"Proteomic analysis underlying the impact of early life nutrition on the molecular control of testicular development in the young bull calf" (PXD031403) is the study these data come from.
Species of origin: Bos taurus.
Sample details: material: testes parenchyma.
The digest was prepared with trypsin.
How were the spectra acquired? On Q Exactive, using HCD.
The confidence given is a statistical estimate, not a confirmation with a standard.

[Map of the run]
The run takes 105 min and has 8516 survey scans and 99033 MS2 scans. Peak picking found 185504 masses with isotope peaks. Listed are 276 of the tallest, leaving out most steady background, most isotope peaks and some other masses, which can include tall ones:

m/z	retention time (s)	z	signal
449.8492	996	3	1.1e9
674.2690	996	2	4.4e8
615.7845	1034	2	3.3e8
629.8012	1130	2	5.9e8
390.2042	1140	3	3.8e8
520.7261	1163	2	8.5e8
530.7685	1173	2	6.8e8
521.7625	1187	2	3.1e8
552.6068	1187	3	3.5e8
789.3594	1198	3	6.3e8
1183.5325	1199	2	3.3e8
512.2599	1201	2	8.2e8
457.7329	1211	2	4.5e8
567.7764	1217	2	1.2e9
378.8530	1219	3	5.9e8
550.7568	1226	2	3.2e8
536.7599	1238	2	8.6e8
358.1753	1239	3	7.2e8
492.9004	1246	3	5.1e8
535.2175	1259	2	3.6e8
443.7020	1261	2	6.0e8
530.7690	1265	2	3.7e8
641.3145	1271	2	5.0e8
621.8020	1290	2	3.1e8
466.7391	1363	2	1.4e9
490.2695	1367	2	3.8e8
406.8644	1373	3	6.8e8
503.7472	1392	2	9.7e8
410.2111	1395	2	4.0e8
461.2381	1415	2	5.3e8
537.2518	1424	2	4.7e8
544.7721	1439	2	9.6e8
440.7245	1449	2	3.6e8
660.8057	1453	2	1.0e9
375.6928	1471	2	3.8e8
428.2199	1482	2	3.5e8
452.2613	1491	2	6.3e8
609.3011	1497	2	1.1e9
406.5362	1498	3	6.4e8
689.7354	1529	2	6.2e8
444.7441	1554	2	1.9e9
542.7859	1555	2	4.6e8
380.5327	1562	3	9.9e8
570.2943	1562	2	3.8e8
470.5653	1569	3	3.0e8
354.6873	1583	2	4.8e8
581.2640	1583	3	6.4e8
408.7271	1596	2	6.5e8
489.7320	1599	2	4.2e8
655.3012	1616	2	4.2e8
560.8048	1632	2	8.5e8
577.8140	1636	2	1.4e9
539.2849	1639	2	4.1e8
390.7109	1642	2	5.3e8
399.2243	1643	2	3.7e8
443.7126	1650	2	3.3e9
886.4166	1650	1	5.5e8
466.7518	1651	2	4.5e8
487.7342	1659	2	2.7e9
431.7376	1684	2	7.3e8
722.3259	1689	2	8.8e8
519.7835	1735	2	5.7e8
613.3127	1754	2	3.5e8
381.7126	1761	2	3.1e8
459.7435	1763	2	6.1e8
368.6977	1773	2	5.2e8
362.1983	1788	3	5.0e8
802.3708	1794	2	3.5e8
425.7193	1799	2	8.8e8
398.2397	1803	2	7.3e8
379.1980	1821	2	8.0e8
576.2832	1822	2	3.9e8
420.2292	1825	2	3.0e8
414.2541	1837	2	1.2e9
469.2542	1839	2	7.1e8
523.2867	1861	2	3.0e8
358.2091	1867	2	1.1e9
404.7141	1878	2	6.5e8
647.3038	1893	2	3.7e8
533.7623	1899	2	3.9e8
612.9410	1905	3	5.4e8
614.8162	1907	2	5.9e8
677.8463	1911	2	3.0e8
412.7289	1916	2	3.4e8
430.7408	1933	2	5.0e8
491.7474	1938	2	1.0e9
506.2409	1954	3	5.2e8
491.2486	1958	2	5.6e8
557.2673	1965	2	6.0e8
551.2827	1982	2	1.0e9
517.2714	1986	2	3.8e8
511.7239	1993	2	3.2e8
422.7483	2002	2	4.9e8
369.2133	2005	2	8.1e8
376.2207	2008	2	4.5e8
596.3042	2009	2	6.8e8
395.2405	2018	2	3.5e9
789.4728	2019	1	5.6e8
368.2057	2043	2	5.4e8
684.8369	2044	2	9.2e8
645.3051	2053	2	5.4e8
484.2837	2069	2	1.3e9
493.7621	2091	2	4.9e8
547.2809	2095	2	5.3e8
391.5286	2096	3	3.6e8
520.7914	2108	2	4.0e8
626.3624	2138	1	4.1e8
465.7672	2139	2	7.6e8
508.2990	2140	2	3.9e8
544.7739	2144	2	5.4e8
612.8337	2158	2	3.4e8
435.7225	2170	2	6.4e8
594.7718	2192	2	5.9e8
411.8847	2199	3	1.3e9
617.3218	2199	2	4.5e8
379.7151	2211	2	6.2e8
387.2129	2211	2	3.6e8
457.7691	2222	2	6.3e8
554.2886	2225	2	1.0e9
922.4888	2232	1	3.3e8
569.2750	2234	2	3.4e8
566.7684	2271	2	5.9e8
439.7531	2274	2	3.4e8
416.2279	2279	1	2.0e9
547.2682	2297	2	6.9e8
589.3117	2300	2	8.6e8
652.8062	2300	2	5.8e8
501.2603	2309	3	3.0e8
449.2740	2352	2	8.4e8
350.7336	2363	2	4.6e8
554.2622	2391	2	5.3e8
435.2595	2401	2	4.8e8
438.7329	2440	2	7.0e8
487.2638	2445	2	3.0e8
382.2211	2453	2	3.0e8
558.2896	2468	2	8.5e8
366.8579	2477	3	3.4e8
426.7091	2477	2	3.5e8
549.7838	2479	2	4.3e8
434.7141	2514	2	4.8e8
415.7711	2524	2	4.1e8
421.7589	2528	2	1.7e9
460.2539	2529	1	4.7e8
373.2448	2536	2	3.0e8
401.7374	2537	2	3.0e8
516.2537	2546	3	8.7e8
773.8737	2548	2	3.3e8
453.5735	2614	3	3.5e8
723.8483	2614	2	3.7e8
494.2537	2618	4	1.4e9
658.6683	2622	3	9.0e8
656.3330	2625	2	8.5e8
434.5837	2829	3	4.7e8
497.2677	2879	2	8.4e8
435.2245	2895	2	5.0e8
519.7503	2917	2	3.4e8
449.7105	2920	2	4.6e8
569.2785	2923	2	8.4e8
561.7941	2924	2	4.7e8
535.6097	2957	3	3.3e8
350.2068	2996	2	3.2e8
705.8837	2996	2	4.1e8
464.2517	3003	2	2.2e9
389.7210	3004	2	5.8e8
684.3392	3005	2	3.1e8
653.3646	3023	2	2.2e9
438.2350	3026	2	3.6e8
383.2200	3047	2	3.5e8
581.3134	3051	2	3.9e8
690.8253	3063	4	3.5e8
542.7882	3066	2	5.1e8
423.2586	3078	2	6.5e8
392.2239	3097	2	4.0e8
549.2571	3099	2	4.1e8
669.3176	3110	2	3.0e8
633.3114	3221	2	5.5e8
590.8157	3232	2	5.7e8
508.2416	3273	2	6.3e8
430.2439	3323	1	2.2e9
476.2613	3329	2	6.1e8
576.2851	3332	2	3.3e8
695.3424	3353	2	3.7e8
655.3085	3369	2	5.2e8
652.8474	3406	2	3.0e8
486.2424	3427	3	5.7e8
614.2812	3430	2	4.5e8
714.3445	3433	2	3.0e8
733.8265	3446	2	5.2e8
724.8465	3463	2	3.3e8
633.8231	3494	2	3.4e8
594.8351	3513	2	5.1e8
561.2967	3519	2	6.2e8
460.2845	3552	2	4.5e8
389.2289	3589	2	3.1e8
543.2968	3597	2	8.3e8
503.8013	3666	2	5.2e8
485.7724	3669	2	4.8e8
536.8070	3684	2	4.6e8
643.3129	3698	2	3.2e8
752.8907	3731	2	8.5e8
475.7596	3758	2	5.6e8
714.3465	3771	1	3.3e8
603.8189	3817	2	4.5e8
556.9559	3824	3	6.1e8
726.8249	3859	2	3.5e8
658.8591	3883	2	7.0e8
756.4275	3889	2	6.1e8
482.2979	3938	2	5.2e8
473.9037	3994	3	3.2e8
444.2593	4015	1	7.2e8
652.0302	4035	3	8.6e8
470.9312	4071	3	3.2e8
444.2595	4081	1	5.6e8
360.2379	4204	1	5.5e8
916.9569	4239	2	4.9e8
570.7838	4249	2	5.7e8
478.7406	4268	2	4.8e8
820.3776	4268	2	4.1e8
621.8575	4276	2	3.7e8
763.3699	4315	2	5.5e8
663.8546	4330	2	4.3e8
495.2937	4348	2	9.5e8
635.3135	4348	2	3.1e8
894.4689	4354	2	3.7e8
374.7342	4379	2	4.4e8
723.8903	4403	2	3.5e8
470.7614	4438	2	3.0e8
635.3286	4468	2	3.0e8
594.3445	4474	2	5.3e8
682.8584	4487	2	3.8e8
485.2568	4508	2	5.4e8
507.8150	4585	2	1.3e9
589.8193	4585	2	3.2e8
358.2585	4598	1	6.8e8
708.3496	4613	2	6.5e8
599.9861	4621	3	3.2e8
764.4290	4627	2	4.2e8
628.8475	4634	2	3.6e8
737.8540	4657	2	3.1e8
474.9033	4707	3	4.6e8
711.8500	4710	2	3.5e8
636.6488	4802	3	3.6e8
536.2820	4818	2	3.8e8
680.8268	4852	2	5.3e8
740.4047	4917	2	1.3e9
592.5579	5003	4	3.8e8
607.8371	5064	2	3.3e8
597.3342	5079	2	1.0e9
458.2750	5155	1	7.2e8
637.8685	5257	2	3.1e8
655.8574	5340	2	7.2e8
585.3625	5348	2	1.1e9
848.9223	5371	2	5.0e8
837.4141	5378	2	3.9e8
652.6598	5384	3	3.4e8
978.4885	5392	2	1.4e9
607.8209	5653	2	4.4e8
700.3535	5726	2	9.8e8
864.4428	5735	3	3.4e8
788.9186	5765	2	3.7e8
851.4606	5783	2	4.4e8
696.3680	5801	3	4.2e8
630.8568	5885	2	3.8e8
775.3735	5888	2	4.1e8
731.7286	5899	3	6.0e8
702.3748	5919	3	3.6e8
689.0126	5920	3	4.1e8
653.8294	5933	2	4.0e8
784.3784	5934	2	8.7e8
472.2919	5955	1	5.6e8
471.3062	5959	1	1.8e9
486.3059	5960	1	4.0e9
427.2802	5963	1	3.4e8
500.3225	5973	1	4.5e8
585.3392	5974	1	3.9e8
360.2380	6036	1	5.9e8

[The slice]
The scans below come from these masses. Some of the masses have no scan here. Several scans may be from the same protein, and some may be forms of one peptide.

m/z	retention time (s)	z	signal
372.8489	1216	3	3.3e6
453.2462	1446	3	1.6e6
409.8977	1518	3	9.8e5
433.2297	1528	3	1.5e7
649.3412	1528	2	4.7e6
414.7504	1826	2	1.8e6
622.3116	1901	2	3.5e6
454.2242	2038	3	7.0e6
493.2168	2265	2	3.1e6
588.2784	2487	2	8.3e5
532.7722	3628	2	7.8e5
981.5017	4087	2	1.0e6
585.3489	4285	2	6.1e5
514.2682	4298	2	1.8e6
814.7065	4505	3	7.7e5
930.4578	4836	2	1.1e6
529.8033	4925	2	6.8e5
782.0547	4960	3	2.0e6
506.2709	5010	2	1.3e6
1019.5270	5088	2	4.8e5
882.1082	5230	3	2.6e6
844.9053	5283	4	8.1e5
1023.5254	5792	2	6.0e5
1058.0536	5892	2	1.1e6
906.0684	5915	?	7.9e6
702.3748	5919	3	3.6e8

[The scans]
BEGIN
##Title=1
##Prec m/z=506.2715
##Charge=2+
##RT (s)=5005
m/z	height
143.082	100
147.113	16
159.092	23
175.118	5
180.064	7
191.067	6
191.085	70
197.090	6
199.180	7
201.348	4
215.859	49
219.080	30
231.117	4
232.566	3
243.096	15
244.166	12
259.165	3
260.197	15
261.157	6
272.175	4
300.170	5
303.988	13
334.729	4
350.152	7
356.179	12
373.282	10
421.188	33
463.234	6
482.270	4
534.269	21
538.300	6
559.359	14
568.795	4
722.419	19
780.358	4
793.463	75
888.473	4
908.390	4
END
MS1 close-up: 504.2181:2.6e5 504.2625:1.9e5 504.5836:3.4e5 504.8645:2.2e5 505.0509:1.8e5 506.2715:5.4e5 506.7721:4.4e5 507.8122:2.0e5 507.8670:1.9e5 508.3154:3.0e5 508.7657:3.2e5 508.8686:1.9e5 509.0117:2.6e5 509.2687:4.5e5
Peaks accounted for: y1 +K at 147.113 | y2 +L at 260.197 | y3 +I at 373.282 | y4 +W at 559.359 | y5 +Y at 722.419 | y6 +A at 793.463 | b2 +SM at 219.080 | a2 at 191.085 | int. WI-CO at 272.175 | int. WI at 300.170 | int. YW at 350.152 | int. AYW at 421.188 | int. YWI at 463.234 | int. AYWI at 534.269 | W immonium at 159.092
First choice: SMAYWILK, 99%
Protein: Cathepsin W (CTSW, F1MHV4)

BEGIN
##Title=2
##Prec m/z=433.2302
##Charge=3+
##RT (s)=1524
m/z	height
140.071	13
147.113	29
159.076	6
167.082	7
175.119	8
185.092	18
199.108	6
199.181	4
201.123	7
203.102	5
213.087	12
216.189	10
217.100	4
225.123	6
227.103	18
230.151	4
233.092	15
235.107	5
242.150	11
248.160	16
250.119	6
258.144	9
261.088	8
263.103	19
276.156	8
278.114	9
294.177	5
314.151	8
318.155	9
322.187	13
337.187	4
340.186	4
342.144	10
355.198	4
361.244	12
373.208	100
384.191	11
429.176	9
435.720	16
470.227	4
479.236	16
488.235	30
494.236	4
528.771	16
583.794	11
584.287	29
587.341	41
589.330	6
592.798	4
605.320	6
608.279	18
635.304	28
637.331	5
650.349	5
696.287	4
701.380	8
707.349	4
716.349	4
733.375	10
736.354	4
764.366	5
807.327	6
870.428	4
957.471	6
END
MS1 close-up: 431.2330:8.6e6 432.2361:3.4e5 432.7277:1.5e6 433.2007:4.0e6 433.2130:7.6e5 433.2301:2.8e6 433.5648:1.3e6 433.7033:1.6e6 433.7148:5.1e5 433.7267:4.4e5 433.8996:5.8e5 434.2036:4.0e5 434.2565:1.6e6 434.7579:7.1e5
Peaks accounted for: y1 +K at 147.113 | y2 +T at 248.160 | y3 +I at 361.244 | y5 +ED at 605.320 | y6 +Q at 733.375 | y7 +H at 870.428 | y7²⁺ at 435.720 | y8 +S at 957.471 | y8²⁺ at 479.236 | y9²⁺ +V at 528.771 | y10²⁺ +Q at 592.798 | b2 +LQ at 242.150 | y2-H2O at 230.151 | y6-NH3 at 716.349 | y8-H2O²⁺ at 470.227 | y10-H2O²⁺ at 583.794 | y10-NH3²⁺ at 584.287 | b2-NH3 at 225.123
First choice: LQVSHQEDITK, 99%
Protein: Inositol monophosphatase 1 (IMPA1, P20456)

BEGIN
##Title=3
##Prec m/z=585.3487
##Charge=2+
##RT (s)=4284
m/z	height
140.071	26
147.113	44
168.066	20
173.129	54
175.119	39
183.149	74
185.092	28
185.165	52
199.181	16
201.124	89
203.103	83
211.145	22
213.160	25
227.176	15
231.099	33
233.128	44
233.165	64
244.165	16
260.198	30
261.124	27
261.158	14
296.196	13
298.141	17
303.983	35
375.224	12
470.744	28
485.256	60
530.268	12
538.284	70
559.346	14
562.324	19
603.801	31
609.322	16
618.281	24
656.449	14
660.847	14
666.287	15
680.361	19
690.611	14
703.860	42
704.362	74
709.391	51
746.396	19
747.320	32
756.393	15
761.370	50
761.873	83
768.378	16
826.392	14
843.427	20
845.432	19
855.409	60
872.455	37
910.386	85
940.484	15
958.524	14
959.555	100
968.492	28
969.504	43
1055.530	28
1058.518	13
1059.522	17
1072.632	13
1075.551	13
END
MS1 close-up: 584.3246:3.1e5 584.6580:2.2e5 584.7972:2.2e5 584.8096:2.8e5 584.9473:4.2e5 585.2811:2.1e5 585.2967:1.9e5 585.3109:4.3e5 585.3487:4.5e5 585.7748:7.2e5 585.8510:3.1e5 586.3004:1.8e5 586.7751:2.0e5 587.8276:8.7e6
Peaks accounted for: y1 +R at 175.119 | y6 at 656.449 | y9 +STD at 959.555 | y10 +I at 1072.632 | b2 +PI at 211.145 | a2 at 183.149
First choice: PISTDVIVLGR, 60%
Protein: Immunoglobulin superfamily DCC subclass member 4 (IGDCC4, F1MGX7), if the peptide is right

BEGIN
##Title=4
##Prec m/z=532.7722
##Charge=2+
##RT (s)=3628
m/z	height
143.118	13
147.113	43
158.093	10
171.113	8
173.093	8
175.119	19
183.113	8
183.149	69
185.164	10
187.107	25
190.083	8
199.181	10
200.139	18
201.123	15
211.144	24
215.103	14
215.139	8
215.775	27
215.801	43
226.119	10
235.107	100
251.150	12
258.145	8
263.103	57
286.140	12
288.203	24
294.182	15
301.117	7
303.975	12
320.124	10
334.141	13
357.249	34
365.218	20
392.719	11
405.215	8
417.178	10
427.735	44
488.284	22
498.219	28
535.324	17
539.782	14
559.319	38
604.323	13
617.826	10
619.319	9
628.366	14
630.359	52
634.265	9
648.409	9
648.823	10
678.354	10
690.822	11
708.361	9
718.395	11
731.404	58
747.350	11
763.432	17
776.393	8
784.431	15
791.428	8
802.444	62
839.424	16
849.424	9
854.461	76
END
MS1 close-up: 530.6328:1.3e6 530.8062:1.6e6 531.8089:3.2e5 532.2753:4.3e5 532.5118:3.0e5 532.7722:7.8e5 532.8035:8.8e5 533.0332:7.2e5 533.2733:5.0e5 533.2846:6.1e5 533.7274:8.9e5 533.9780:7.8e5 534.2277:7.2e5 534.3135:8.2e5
Peaks accounted for: y1 +R at 175.119 | y2 +L at 288.203 | y4 +AE at 488.284 | y5 +A at 559.319 | y6 +A at 630.359 | y7 +T at 731.404 | y8 +A at 802.444 | b2 +DF at 263.103 | b3 +A at 334.141 | y1-NH3 at 158.093 | y8-H2O at 784.431 | y8-H2O²⁺ at 392.719 | b4-H2O at 417.178 | a2 at 235.107
First choice: DFATAAAELR, 99%
Protein: Immunoglobulin superfamily DCC subclass member 4 (IGDCC4, F1MGX7)

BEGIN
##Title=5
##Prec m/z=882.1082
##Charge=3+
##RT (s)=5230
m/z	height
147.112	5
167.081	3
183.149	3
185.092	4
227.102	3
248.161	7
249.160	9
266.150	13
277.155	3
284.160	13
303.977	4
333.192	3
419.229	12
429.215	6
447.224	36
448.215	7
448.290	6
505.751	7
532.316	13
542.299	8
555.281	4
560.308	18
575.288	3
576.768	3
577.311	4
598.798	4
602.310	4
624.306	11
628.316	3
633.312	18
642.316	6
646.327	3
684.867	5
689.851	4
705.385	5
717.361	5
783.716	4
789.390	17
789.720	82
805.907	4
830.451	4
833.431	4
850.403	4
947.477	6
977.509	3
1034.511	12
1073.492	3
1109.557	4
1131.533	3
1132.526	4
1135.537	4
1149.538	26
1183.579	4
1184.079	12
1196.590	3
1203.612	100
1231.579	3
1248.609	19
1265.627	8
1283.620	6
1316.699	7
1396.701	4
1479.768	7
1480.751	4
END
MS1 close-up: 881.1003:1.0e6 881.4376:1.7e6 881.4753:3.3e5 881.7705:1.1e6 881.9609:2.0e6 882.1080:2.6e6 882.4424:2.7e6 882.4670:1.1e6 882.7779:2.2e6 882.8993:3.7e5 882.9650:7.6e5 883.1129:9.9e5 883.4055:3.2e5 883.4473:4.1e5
Peaks accounted for: y1 +K at 147.112 | y2 +T at 248.161 | y5 +ESI at 577.311 | y6 +Q at 705.385 | y7 +Q at 833.431 | y8 +N at 947.477 | y9 +S at 1034.511 | y10 +D at 1149.538 | y11 +V at 1248.609 | b9²⁺ at 505.751 | b10 +V at 1109.557 | b10²⁺ at 555.281 | b11 +S at 1196.590 | b11²⁺ at 598.798 | b12 +S at 1283.620 | b12²⁺ at 642.316 | b13 +I at 1396.701 | b15²⁺ +VD at 805.907 | y10-H2O at 1131.533 | y10-NH3 at 1132.526 | y11-NH3 at 1231.579 | b12-H2O at 1265.627 | b12-H2O²⁺ at 633.312 | b13-H2O²⁺ at 689.851 | a2 at 183.149 | int. SFLA at 419.229
First choice: LPESFLAHDVSSIVDSNQQESITK, 99%
Protein: SPARC-like protein 1 (SPARCL1, Q3SYW7)

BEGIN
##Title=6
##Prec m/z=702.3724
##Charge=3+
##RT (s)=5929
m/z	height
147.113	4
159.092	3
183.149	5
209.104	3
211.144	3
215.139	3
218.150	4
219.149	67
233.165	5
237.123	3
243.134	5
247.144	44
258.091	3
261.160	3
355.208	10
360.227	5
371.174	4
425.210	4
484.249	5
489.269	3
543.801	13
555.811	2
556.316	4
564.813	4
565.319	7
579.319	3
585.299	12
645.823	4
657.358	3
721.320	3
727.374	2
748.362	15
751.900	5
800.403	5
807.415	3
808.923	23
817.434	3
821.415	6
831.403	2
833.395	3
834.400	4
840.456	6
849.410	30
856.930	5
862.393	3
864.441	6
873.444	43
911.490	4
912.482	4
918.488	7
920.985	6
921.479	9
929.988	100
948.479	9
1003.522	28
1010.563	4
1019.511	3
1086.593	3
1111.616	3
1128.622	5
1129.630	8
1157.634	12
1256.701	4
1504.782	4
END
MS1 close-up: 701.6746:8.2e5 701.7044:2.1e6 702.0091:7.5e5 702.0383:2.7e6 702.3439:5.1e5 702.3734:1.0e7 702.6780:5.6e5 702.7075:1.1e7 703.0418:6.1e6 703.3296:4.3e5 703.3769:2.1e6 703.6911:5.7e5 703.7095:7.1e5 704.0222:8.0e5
Peaks accounted for: y1 +K at 147.113 | y2 +A at 218.150 | y3 +H at 355.208 | y4 +E at 484.249 | y5 +T at 585.299 | y6 +Y at 748.362 | y7 +T at 849.410 | y7²⁺ at 425.210 | y8 +V at 948.479 | y9 +A at 1019.511 | y11²⁺ +RD at 645.823 | y13²⁺ +VI at 751.900 | y14²⁺ +N at 808.923 | y15²⁺ +E at 873.444 | y16²⁺ +L at 929.988 | y17²⁺ +F at 1003.522 | b2 +VF at 247.144 | b3 +L at 360.227 | b4 +E at 489.269 | b9 at 1086.593 | b9²⁺ at 543.801 | b10 +A at 1157.634 | b10²⁺ at 579.319 | b11 +V at 1256.701 | y7-H2O at 831.403 | y14-NH3²⁺ at 800.403 | y15-H2O²⁺ at 864.441 | y16-H2O²⁺ at 920.985 | y16-NH3²⁺ at 921.479 | a2 at 219.149 | a10 at 1129.630 | int. HA at 209.104 | int. LE-CO at 215.139 | int. FL-CO at 233.165 | int. LE at 243.134 | int. FL at 261.160
First choice: VFLENVIRDAVTYTEHAK, 50% or VFLENVLRDAVTYTEHAK, 50%
The I/L forms fit the peaks equally well.
Protein: Histone H4 (P62803)

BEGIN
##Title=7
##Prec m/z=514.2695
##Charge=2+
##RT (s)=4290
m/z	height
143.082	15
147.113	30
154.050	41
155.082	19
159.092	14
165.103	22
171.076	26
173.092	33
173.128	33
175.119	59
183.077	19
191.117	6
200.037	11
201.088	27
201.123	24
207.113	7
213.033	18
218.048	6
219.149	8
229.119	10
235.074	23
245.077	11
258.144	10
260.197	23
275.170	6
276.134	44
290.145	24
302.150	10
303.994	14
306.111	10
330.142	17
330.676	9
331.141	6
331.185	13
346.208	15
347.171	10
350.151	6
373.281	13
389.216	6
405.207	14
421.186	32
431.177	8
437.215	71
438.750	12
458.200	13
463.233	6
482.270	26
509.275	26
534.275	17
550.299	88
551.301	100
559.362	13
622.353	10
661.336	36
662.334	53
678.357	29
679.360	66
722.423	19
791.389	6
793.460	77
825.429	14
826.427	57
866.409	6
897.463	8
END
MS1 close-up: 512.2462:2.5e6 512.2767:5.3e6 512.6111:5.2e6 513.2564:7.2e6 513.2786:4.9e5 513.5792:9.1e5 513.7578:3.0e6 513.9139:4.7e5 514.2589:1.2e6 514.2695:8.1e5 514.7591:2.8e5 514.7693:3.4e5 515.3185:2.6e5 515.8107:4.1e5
Against scan 1, this peptide measures about 16.00 Da heavier. Shared peaks include that scan's y1, y2, y3, y4, y5 and y6. Shifted by that mass: scan 1's b2 to 235.074.
Peaks accounted for: y1 +K at 147.113 | y2 +L at 260.197 | y3 +I at 373.281 | y4 +W at 559.362 | y5 +Y at 722.423 | y6 +A at 793.460 | b2 +SM[+15.9949] at 235.074 | b3 +A at 306.111 | b2-CH4SO at 171.076 | parent-CH4SO²⁺ at 482.270 | W immonium at 159.092
First choice: SM[+15.9949]AYWILK, 90%
Protein: Cathepsin W (CTSW, F1MHV4)
Apparently also in the isolation window: EAFQLFDR, 2+, precursor 513.26. Ions: y1 at 175.119 | b2 at 201.088 | y2 at 290.145 | y3 at 437.215 | y4 at 550.299 | y5 at 678.357 | y6 at 825.429

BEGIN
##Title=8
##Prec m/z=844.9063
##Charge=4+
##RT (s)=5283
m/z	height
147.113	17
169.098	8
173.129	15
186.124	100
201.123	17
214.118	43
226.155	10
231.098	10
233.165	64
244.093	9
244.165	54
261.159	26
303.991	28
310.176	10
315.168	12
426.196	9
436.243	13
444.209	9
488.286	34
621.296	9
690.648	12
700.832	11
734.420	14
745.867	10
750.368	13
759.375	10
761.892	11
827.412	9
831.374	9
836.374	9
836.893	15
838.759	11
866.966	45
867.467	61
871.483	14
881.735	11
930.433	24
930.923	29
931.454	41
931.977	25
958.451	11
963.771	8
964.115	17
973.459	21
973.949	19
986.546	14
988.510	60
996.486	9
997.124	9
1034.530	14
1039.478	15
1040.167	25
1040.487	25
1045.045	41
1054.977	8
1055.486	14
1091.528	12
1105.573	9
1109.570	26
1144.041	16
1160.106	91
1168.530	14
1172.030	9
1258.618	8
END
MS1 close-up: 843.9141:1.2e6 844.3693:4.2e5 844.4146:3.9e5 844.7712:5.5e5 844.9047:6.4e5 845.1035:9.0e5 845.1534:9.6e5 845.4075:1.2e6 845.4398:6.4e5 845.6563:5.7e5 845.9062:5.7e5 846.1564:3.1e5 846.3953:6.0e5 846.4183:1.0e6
Peaks accounted for: y1 +K at 147.113 | y2 +P at 244.165 | y4 +PF at 488.286 | y6 +FV at 734.420 | y7 +H at 871.483 | y7²⁺ at 436.243 | y8 +Y at 1034.530 | y9 +A at 1105.573 | y15²⁺ at 930.433 | y25³⁺ at 996.486 | y26³⁺ +E at 1039.478 | b2 +FL at 261.159 | b9 at 1091.528 | b13²⁺ at 759.375 | b17²⁺ at 973.459 | b18²⁺ +Y at 1054.977 | b20²⁺ +YA at 1172.030 | b22³⁺ +YH at 881.735 | b24³⁺ +FV at 963.771 | y2-H2O at 226.155 | b12-H2O²⁺ at 700.832 | b13-H2O²⁺ at 750.368 | a2 at 233.165 | b18²⁺+i at 1055.486
First choice: FLEDQIAHHPETVPSEDYYAYHFVPFPK, 90%
Protein: Manganese-dependent ADP-ribose/CDP-alcohol diphosphatase (ADPRM, A7YY53)

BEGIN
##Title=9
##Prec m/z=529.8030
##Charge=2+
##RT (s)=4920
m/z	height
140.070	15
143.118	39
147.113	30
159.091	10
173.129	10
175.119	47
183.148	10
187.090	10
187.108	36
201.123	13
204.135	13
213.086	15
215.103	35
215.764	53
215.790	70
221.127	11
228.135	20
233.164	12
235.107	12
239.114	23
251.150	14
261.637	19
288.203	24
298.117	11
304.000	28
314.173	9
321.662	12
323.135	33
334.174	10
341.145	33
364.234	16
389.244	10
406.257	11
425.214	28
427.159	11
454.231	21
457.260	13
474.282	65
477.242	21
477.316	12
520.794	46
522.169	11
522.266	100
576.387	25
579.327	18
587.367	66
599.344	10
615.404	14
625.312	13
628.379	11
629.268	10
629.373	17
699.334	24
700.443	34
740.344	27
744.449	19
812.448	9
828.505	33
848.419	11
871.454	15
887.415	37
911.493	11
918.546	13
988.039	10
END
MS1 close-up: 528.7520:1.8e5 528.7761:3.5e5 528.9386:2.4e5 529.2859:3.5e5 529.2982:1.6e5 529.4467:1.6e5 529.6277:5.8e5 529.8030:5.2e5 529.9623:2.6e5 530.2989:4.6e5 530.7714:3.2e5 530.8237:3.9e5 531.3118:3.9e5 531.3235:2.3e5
Peaks accounted for: y1 +R at 175.119 | y2 +L at 288.203 | y3 +W at 474.282 | y4 +L at 587.367 | y5 +L at 700.443 | y6 +Q at 828.505 | y3-NH3 at 457.260 | b2-H2O at 213.086 | b3-H2O at 341.145 | b4-H2O at 454.231 | parent-H2O²⁺ at 520.794 | W immonium at 159.091
First choice: ETQLLWLR, 99%
Protein: ethanolamine kinase (ETNK2, F1MRD9)

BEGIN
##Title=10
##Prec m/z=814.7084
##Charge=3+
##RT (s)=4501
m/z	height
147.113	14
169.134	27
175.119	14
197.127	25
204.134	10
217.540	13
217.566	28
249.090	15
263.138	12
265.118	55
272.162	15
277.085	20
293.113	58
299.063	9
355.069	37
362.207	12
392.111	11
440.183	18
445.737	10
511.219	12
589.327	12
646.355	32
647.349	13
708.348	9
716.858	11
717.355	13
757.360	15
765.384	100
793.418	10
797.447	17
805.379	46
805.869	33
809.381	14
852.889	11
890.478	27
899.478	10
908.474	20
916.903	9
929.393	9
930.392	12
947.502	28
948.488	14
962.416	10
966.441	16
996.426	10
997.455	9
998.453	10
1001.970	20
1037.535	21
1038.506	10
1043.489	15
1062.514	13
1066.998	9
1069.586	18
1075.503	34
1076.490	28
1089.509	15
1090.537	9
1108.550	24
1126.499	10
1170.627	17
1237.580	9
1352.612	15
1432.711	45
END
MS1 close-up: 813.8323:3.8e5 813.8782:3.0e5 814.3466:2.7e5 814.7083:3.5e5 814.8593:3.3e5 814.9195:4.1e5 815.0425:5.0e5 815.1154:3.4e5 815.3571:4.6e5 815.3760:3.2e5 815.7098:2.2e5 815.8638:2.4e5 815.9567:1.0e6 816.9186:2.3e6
Peaks accounted for: y1 +R at 175.119 | y5 at 589.327 | y6 +G at 646.355 | y7 +F at 793.418 | y8 +P at 890.478 | y8²⁺ at 445.737 | y9 +G at 947.502 | y10 +D at 1062.514 | y15²⁺ at 809.381 | y16²⁺ +S at 852.889 | y17²⁺ +Q at 916.903 | y18²⁺ +V at 966.441 | y19²⁺ +A at 1001.970 | y20²⁺ +F at 1075.503 | b2 +YE at 293.113 | b3 +F at 440.183 | b4 +A at 511.219 | y20-NH3²⁺ at 1066.998 | a2 at 265.118
First choice: YEFAVQSHGVDM[+15.9949]DGPFGSVVER, 99%
Protein: Immunoglobulin superfamily DCC subclass member 4 (IGDCC4, F1MGX7)

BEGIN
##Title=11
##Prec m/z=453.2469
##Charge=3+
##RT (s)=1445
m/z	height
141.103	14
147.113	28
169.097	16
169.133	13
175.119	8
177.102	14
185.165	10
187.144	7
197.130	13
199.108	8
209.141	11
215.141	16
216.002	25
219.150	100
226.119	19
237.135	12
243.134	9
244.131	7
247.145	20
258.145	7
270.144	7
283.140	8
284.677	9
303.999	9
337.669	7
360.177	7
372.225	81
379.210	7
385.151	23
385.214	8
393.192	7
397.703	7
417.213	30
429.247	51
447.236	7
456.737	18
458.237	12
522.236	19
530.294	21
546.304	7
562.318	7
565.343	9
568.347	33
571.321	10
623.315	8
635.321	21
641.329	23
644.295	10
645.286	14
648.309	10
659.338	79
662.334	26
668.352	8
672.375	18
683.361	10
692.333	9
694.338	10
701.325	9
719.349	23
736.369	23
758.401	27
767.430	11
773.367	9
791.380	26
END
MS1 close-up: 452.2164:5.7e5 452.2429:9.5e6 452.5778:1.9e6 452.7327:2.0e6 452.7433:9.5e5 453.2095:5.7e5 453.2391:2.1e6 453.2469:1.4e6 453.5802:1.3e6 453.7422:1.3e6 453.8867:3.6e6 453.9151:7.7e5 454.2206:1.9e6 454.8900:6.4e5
Peaks accounted for: y1 +K at 147.113 | y3 +PQ at 372.225 | y5 +PV at 568.347 | y5²⁺ at 284.677 | b3 +LHQ at 379.210 | b6 +GPD at 648.309 | b7 +A at 719.349 | b7²⁺ at 360.177 | y2-NH3 at 258.145 | int. QGP at 283.140
First choice: LHQGPDAAPVPQK, 98%
Protein: Tryptophan--tRNA ligase, mitochondrial (WARS2, Q3T099)

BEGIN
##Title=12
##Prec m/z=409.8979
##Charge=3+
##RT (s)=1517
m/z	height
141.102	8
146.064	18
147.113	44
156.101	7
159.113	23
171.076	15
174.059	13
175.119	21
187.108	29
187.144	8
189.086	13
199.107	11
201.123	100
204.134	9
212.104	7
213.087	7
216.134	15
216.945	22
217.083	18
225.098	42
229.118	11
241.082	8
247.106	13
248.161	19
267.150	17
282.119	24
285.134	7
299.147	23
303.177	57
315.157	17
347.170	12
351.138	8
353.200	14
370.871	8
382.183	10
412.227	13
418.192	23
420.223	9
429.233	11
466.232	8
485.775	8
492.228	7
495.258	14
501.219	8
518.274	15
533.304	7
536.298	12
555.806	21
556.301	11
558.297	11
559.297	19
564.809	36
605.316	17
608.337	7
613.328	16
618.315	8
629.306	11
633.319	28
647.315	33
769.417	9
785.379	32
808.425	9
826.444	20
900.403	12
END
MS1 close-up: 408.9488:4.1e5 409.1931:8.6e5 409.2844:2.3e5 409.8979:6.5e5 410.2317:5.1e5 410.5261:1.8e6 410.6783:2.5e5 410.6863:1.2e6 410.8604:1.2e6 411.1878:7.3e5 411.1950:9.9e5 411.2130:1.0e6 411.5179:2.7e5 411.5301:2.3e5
Peaks accounted for: y1 +R at 175.119 | y2 +Q at 303.177 | y7²⁺ at 429.233 | y8²⁺ +I at 485.775 | y9²⁺ +T at 536.298 | y10²⁺ +G at 564.809 | y7-H2O²⁺ at 420.223 | y10-H2O²⁺ at 555.806
First choice: VGTISPVRDQR, 99%
Protein: Cathepsin W (CTSW, F1MHV4)

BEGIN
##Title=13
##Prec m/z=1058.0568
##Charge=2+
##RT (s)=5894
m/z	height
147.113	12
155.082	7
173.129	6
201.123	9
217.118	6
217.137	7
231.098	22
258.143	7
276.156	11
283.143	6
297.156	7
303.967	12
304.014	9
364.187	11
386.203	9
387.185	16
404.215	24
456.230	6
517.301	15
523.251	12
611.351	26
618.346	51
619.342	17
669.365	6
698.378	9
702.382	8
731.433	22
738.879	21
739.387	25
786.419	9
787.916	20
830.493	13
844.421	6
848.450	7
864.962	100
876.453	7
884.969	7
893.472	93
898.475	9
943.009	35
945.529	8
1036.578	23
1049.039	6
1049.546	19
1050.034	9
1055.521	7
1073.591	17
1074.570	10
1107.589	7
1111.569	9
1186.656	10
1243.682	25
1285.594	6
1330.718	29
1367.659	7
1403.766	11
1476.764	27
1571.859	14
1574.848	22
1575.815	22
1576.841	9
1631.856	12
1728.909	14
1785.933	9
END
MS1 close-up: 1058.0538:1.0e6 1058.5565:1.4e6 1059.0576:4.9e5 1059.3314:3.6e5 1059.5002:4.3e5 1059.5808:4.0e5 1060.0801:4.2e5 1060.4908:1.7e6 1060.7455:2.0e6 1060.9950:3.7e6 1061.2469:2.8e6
Peaks accounted for: y1 +K at 147.113 | y2 +E at 276.156 | y3 +Q at 404.215 | y4 +L at 517.301 | y5 +T at 618.346 | y6 +I at 731.433 | y7 +V at 830.493 | y8 +D at 945.529 | y9 +Q at 1073.591 | y10 +L at 1186.656 | y11 +G at 1243.682 | y12 +S at 1330.718 | y13²⁺ +F at 739.387 | y14 +P at 1574.848 | y14²⁺ at 787.916 | y15 +G at 1631.856 | y16 +P at 1728.909 | y16²⁺ at 864.962 | y17 +G at 1785.933 | y17²⁺ at 893.472 | y18²⁺ +V at 943.009 | b2 +TE at 231.098 | b4 +VG at 387.185 | b13 at 1285.594 | y2-H2O at 258.143 | y3-H2O at 386.203 | y17-NH3²⁺ at 884.969 | b6-H2O at 523.251 | b14-NH3 at 1367.659 | parent-H2O²⁺ at 1049.039 | parent-NH3²⁺ at 1049.546 | int. GP at 155.082
First choice: TEVGPGPFSGLQDVITLQEK, 99%
Protein: Immunoglobulin superfamily DCC subclass member 4 (IGDCC4, F1MGX7)

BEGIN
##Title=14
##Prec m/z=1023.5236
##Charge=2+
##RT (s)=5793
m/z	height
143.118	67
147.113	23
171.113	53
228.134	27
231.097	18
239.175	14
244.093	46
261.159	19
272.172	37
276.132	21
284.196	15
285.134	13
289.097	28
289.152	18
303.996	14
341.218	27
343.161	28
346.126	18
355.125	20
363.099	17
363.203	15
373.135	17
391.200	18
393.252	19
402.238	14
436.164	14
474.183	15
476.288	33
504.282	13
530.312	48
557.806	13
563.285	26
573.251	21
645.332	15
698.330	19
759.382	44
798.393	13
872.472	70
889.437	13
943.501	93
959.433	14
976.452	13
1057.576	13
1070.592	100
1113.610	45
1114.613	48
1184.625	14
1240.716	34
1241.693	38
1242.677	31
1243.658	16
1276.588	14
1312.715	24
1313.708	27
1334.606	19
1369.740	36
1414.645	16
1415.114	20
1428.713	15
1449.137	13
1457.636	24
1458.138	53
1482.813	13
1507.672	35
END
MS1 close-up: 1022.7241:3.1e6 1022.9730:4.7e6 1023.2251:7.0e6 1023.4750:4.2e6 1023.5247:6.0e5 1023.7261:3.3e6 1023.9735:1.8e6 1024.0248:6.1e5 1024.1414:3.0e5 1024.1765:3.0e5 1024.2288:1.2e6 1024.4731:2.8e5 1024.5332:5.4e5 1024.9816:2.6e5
Peaks accounted for: y1 +K at 147.113 | y4 +TWE at 563.285 | y7 +PVI at 872.472 | y9 +PT at 1070.592 | y11 +GL at 1240.716 | y12 +E at 1369.740 | y13 +I at 1482.813 | b2 +FQ at 276.132 | b3 +C[+57.0215] at 436.164 | b8 at 976.452 | b8-NH3 at 959.433
First choice: FQC[+57.0215]QIEGLPTPVITWEK, 99%
Protein: Immunoglobulin superfamily DCC subclass member 4 (IGDCC4, F1MGX7)

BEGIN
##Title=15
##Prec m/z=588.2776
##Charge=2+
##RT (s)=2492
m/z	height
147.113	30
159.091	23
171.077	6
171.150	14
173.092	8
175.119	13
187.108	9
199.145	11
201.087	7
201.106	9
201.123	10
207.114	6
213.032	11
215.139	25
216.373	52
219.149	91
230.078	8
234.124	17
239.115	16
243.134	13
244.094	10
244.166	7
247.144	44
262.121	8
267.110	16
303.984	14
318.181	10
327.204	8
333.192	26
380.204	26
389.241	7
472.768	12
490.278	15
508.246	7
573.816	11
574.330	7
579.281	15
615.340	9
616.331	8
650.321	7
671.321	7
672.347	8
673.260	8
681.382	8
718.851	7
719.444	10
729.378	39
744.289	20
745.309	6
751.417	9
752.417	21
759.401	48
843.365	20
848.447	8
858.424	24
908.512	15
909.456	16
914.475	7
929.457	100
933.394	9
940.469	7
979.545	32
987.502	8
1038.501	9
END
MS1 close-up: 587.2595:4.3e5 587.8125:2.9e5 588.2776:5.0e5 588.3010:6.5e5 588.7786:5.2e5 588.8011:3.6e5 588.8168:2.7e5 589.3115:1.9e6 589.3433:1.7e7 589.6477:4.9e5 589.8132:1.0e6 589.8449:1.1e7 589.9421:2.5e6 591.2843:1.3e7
Peaks accounted for: y1 +K at 147.113 | y2 +W at 333.192 | y5 +AAV at 574.330 | y8 +DGY at 909.456 | y9 +E at 1038.501 | b2 +HE at 267.110 | b6 at 673.260 | b7 +A at 744.289 | b8 +V at 843.365 | a2 at 239.115 | parent-H2O²⁺ at 579.281 | W immonium at 159.091
First choice: HEDGYAAVWK, 99%
Protein: Immunoglobulin superfamily DCC subclass member 4 (IGDCC4, F1MGX7)

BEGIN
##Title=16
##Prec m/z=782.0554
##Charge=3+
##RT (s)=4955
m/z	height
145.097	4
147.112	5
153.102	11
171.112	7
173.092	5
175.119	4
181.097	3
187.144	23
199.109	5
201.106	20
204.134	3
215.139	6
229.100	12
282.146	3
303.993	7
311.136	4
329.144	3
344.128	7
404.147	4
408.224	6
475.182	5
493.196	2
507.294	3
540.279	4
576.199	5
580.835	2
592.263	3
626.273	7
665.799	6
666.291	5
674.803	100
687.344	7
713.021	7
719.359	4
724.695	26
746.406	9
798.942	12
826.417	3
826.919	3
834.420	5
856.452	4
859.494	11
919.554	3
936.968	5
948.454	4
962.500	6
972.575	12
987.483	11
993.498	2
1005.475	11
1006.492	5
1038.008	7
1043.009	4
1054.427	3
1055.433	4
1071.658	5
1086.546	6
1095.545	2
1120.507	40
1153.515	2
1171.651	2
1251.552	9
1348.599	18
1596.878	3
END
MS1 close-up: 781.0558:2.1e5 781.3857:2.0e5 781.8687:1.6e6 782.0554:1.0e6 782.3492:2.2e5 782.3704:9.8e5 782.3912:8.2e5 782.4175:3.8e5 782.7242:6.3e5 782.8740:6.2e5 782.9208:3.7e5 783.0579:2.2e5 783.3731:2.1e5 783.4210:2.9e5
Peaks accounted for: no assignments
First choice: no peptide assigned

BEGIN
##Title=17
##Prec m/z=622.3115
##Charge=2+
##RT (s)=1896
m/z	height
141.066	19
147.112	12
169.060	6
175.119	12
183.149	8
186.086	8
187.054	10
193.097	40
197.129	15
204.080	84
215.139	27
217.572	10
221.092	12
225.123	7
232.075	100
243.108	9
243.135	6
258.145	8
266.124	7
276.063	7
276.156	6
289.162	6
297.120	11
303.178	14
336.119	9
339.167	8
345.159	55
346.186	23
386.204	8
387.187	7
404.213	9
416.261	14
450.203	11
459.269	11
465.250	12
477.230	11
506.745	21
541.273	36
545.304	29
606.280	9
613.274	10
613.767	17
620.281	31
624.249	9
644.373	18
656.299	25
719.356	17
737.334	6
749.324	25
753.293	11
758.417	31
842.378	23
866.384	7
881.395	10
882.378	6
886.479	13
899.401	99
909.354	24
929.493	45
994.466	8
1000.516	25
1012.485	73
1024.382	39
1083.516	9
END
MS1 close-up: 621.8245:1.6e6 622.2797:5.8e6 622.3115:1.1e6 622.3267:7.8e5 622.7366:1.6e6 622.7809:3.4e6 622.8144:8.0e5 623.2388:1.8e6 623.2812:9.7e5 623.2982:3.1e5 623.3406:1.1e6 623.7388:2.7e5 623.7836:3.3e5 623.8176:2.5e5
Peaks accounted for: y1 +K at 147.112 | y5 at 477.230 | y7 +LE at 719.356 | y9 +PI at 929.493 | y9²⁺ at 465.250 | b2-H2O at 169.060 | b3-H2O at 297.120
First choice: EGQPILESGDAK, 90%
Protein: Signal-induced proliferation-associated protein 1 (SIPA1, A0AAA9TDI5)
Apparently also in the isolation window: EINQNVEIQR, 2+, precursor 621.82. Ions: y1 at 175.119 | b2 at 243.135 | y2 at 303.178 | y3 at 416.261 | y4 at 545.304 | y5 at 644.373 | y6 at 758.417 | y7 at 886.479 | y8 at 1000.516

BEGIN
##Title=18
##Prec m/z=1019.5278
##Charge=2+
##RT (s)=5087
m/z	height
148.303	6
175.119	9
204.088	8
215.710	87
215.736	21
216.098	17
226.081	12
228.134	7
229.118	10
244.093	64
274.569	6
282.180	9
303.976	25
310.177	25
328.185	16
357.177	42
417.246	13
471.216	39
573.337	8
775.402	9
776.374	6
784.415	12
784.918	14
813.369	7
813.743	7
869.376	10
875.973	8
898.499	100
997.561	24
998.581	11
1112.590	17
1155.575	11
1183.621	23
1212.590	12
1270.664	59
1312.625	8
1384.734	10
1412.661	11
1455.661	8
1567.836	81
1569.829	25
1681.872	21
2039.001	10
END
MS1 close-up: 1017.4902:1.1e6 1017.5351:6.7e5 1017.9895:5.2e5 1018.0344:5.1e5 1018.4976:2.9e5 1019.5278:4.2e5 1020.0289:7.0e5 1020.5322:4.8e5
Peaks accounted for: y1 +R at 175.119 | y3 +LE at 417.246 | y5 +GV at 573.337 | y8 +PEV at 898.499 | y9 +V at 997.561 | y10 +D at 1112.590 | y11 +A at 1183.621 | y12 +S at 1270.664 | y15 +PSL at 1567.836 | y15²⁺ at 784.415 | y16 +N at 1681.872 | b2 +NE at 244.093 | b3 +I at 357.177 | b4 +N at 471.216 | y15-H2O²⁺ at 775.402 | b2-H2O at 226.081 | a2 at 216.098 | int. IN at 228.134 | int. EV at 229.118 | y15²⁺+i at 784.918
First choice: NEINPSLSADVPEVGVLER, 99%
Protein: ethanolamine kinase (ETNK2, F1MRD9)

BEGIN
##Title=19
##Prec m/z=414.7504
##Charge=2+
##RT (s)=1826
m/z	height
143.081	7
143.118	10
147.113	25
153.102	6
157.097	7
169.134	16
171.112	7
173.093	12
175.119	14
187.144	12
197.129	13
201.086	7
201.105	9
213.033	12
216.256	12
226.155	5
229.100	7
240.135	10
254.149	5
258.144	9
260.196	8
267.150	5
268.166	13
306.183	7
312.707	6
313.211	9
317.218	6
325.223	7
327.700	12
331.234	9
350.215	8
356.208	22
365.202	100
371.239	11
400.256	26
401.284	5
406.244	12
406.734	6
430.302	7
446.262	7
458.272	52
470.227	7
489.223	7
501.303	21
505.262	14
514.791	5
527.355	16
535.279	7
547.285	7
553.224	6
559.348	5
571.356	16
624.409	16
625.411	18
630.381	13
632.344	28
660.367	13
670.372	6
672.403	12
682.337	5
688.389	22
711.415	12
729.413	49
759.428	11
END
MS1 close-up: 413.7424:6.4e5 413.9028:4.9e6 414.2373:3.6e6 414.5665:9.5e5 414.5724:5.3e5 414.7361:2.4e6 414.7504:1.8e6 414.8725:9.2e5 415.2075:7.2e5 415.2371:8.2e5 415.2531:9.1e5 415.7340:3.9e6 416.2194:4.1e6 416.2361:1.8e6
Peaks accounted for: y1 +R at 175.119 | y3 +PV at 371.239 | y4 +S at 458.272 | y5 +I at 571.356 | y6 +T at 672.403 | b2 +VG at 157.097 | b3 +T at 258.144 | y6-H2O²⁺ at 327.700 | y7-H2O at 711.415 | y7-H2O²⁺ at 356.208 | b3-H2O at 240.135
First choice: VGTISPVR, 99%
Protein: Cathepsin W (CTSW, F1MHV4)
Apparently also in the isolation window: KEETQPPVALK, 3+, precursor 413.90. Ions: y1 at 147.113 | y2 at 260.196 | y3 at 331.234 | y4 at 430.302 | y5 at 527.355 | y6 at 624.409

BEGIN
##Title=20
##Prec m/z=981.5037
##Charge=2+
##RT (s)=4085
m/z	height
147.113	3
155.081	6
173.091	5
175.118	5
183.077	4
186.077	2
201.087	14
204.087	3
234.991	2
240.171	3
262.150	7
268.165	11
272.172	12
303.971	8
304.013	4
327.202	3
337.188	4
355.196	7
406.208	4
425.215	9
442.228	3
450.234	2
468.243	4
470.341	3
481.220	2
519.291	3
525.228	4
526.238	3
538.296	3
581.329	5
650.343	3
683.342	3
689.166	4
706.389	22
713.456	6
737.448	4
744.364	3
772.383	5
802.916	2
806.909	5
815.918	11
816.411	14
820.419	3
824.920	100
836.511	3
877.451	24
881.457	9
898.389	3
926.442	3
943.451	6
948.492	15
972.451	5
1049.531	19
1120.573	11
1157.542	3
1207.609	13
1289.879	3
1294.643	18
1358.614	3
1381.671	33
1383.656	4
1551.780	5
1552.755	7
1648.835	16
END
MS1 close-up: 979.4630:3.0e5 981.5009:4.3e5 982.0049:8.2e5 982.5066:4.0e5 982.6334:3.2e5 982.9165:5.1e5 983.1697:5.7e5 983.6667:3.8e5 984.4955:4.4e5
Peaks accounted for: y1 +R at 175.118 | y2 +S at 262.150 | y3 +Y at 425.215 | y4 +L at 538.296 | y6 +PA at 706.389 | y7 +N at 820.419 | y8 +G at 877.451 | y9 +A at 948.492 | y10 +T at 1049.531 | y11 +A at 1120.573 | y12 +S at 1207.609 | y13 +S at 1294.643 | y14 +S at 1381.671 | y16 +GL at 1551.780 | y17 +P at 1648.835 | y17²⁺ at 824.920 | y18²⁺ +L at 881.457 | b2 +EA at 201.087 | b5 +LPG at 468.243 | b6 +L at 581.329 | y17-H2O²⁺ at 815.918 | y17-NH3²⁺ at 816.411 | b2-H2O at 183.077 | b5-H2O at 450.234 | b7-H2O at 650.343 | a2 at 173.091 | int. PG at 155.081 | int. LPG at 268.165 | int. PGLS at 355.196 | int. PGLSS at 442.228
First choice: EALPGLSSSATAGNPALYSR, 99%
Protein: Immunoglobulin superfamily DCC subclass member 4 (IGDCC4, F1MGX7)

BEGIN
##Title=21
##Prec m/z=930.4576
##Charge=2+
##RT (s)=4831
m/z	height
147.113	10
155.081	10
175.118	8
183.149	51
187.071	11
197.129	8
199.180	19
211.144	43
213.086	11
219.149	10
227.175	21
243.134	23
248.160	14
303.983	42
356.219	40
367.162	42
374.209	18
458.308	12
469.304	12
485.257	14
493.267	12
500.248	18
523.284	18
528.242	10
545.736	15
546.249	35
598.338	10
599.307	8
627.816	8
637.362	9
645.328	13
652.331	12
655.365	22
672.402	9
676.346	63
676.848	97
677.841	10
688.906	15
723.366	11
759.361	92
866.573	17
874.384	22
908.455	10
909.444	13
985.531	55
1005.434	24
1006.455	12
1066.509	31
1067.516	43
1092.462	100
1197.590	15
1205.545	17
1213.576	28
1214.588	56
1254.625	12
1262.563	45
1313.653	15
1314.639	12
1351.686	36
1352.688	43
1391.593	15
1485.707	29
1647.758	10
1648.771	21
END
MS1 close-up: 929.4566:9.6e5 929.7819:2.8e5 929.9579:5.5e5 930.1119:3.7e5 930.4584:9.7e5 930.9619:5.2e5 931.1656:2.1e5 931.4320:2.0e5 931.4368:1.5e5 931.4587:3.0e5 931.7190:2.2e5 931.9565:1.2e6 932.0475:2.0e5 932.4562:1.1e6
Peaks accounted for: y1 +K at 147.113 | y7 at 759.361 | y8 +D at 874.384 | y9 +M at 1005.434 | y10 +S at 1092.462 | y11 +I at 1205.545 | y12 +G at 1262.563 | y13 +E at 1391.593 | b2 +LL at 227.175 | b3 +E at 356.219 | b4 +L at 469.304 | b5 +E at 598.338 | b6 +G at 655.365 | b6-H2O at 637.362 | a2 at 199.180 | int. LELE at 485.257
First choice: LLELEGISMDPSNENAK, 99%
Protein: RNA helicase (RIGI, A0ABI0NX25)

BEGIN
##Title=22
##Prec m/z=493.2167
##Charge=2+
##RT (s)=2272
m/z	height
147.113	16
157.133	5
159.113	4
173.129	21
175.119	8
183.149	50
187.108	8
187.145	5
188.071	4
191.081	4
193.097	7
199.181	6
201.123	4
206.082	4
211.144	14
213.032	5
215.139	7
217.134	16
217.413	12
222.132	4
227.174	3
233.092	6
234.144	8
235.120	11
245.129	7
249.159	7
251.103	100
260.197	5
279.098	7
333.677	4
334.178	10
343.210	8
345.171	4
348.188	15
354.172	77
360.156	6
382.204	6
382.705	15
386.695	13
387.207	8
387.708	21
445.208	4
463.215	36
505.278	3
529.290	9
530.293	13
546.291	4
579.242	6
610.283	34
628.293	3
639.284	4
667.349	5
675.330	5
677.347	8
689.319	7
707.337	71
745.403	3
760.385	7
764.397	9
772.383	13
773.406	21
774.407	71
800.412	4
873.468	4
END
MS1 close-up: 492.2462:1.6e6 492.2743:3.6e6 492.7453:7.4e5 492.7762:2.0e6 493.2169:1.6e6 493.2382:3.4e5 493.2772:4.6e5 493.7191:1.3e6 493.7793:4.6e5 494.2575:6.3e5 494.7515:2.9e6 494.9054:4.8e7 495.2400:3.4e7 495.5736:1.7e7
Peaks accounted for: y1 +K at 147.113 | y4 +GSG at 348.188 | y5 +N[+0.9840] at 463.215 | y6 +F at 610.283 | y7 +P at 707.337 | y7²⁺ at 354.172 | b2 +DY at 279.098 | y2-NH3 at 187.108 | y5-H2O at 445.208 | y7-H2O at 689.319 | a2 at 251.103 | int. PF-CO at 217.134 | int. PF at 245.129 | int. PFN[+0.9840] at 360.156
First choice: DYPFN[+0.9840]GSGK, 99%
Protein: Cathepsin W (CTSW, F1MHV4)

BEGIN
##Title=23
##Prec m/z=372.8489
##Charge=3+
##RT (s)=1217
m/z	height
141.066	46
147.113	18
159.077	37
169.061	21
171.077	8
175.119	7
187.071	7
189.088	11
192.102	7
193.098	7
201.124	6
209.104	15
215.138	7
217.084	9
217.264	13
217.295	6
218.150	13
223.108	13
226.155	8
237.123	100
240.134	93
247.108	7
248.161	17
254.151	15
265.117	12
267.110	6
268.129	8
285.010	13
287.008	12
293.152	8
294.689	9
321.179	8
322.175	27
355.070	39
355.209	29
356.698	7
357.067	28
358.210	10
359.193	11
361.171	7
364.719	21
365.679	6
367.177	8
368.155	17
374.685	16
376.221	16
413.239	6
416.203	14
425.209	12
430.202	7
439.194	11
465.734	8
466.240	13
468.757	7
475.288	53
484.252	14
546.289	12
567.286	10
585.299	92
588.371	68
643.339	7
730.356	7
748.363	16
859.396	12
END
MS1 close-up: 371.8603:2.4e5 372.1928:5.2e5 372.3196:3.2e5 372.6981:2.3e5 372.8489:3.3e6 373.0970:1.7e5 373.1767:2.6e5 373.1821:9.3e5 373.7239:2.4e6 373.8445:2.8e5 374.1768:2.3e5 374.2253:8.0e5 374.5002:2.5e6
Peaks accounted for: no assignments
First choice: not identified

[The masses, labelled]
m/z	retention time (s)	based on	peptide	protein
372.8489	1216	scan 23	unassigned	-
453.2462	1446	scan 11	LHQGPDAAPVPQK	WARS2
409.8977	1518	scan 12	VGTISPVRDQR	CTSW
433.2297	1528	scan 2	LQVSHQEDITK	IMPA1
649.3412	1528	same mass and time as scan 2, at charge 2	LQVSHQEDITK	IMPA1
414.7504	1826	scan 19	VGTISPVR	CTSW
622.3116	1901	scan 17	EGQPILESGDAK	SIPA1
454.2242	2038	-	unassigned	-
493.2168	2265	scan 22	DYPFN[+0.9840]GSGK	CTSW
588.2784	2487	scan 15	HEDGYAAVWK	IGDCC4
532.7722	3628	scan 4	DFATAAAELR	IGDCC4
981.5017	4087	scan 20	EALPGLSSSATAGNPALYSR	IGDCC4
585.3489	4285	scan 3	PISTDVIVLGR (uncertain)	IGDCC4, if the peptide is right
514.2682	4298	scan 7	SM[+15.9949]AYWILK	CTSW
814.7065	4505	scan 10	YEFAVQSHGVDM[+15.9949]DGPFGSVVER	IGDCC4
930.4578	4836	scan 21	LLELEGISMDPSNENAK	RIGI
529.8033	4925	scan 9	ETQLLWLR	ETNK2
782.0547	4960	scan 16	unassigned	-
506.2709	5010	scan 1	SMAYWILK	CTSW
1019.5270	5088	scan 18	NEINPSLSADVPEVGVLER	ETNK2
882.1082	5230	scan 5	LPESFLAHDVSSIVDSNQQESITK	SPARCL1
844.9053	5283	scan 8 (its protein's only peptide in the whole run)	FLEDQIAHHPETVPSEDYYAYHFVPFPK	ADPRM (rests on one peptide)
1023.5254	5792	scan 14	FQC[+57.0215]QIEGLPTPVITWEK	IGDCC4
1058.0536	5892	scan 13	TEVGPGPFSGLQDVITLQEK	IGDCC4
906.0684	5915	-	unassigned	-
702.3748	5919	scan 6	VFLENVIRDAVTYTEHAK (I or L uncertain)	Histone H4 (P62803)

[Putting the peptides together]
- Scans 1, 7, 12, 19 and 22: 4 peptides of Cathepsin W (CTSW, F1MHV4). These scans cover residues 136-146, 212-220 and 321-328 of its 374 residues.
- Scans 4, 10, 13, 14, 15 and 20: 6 peptides of Immunoglobulin superfamily DCC subclass member 4 (IGDCC4, F1MGX7). These scans cover residues 162-178, 321-330, 724-733, 820-841, 928-947 and 986-1005 of its 1252 residues. Scan 3 may belong here too.
- Scans 9 and 18: 2 peptides of ethanolamine kinase (ETNK2, F1MRD9). These scans cover residues 179-197 and 273-280 of its 356 residues.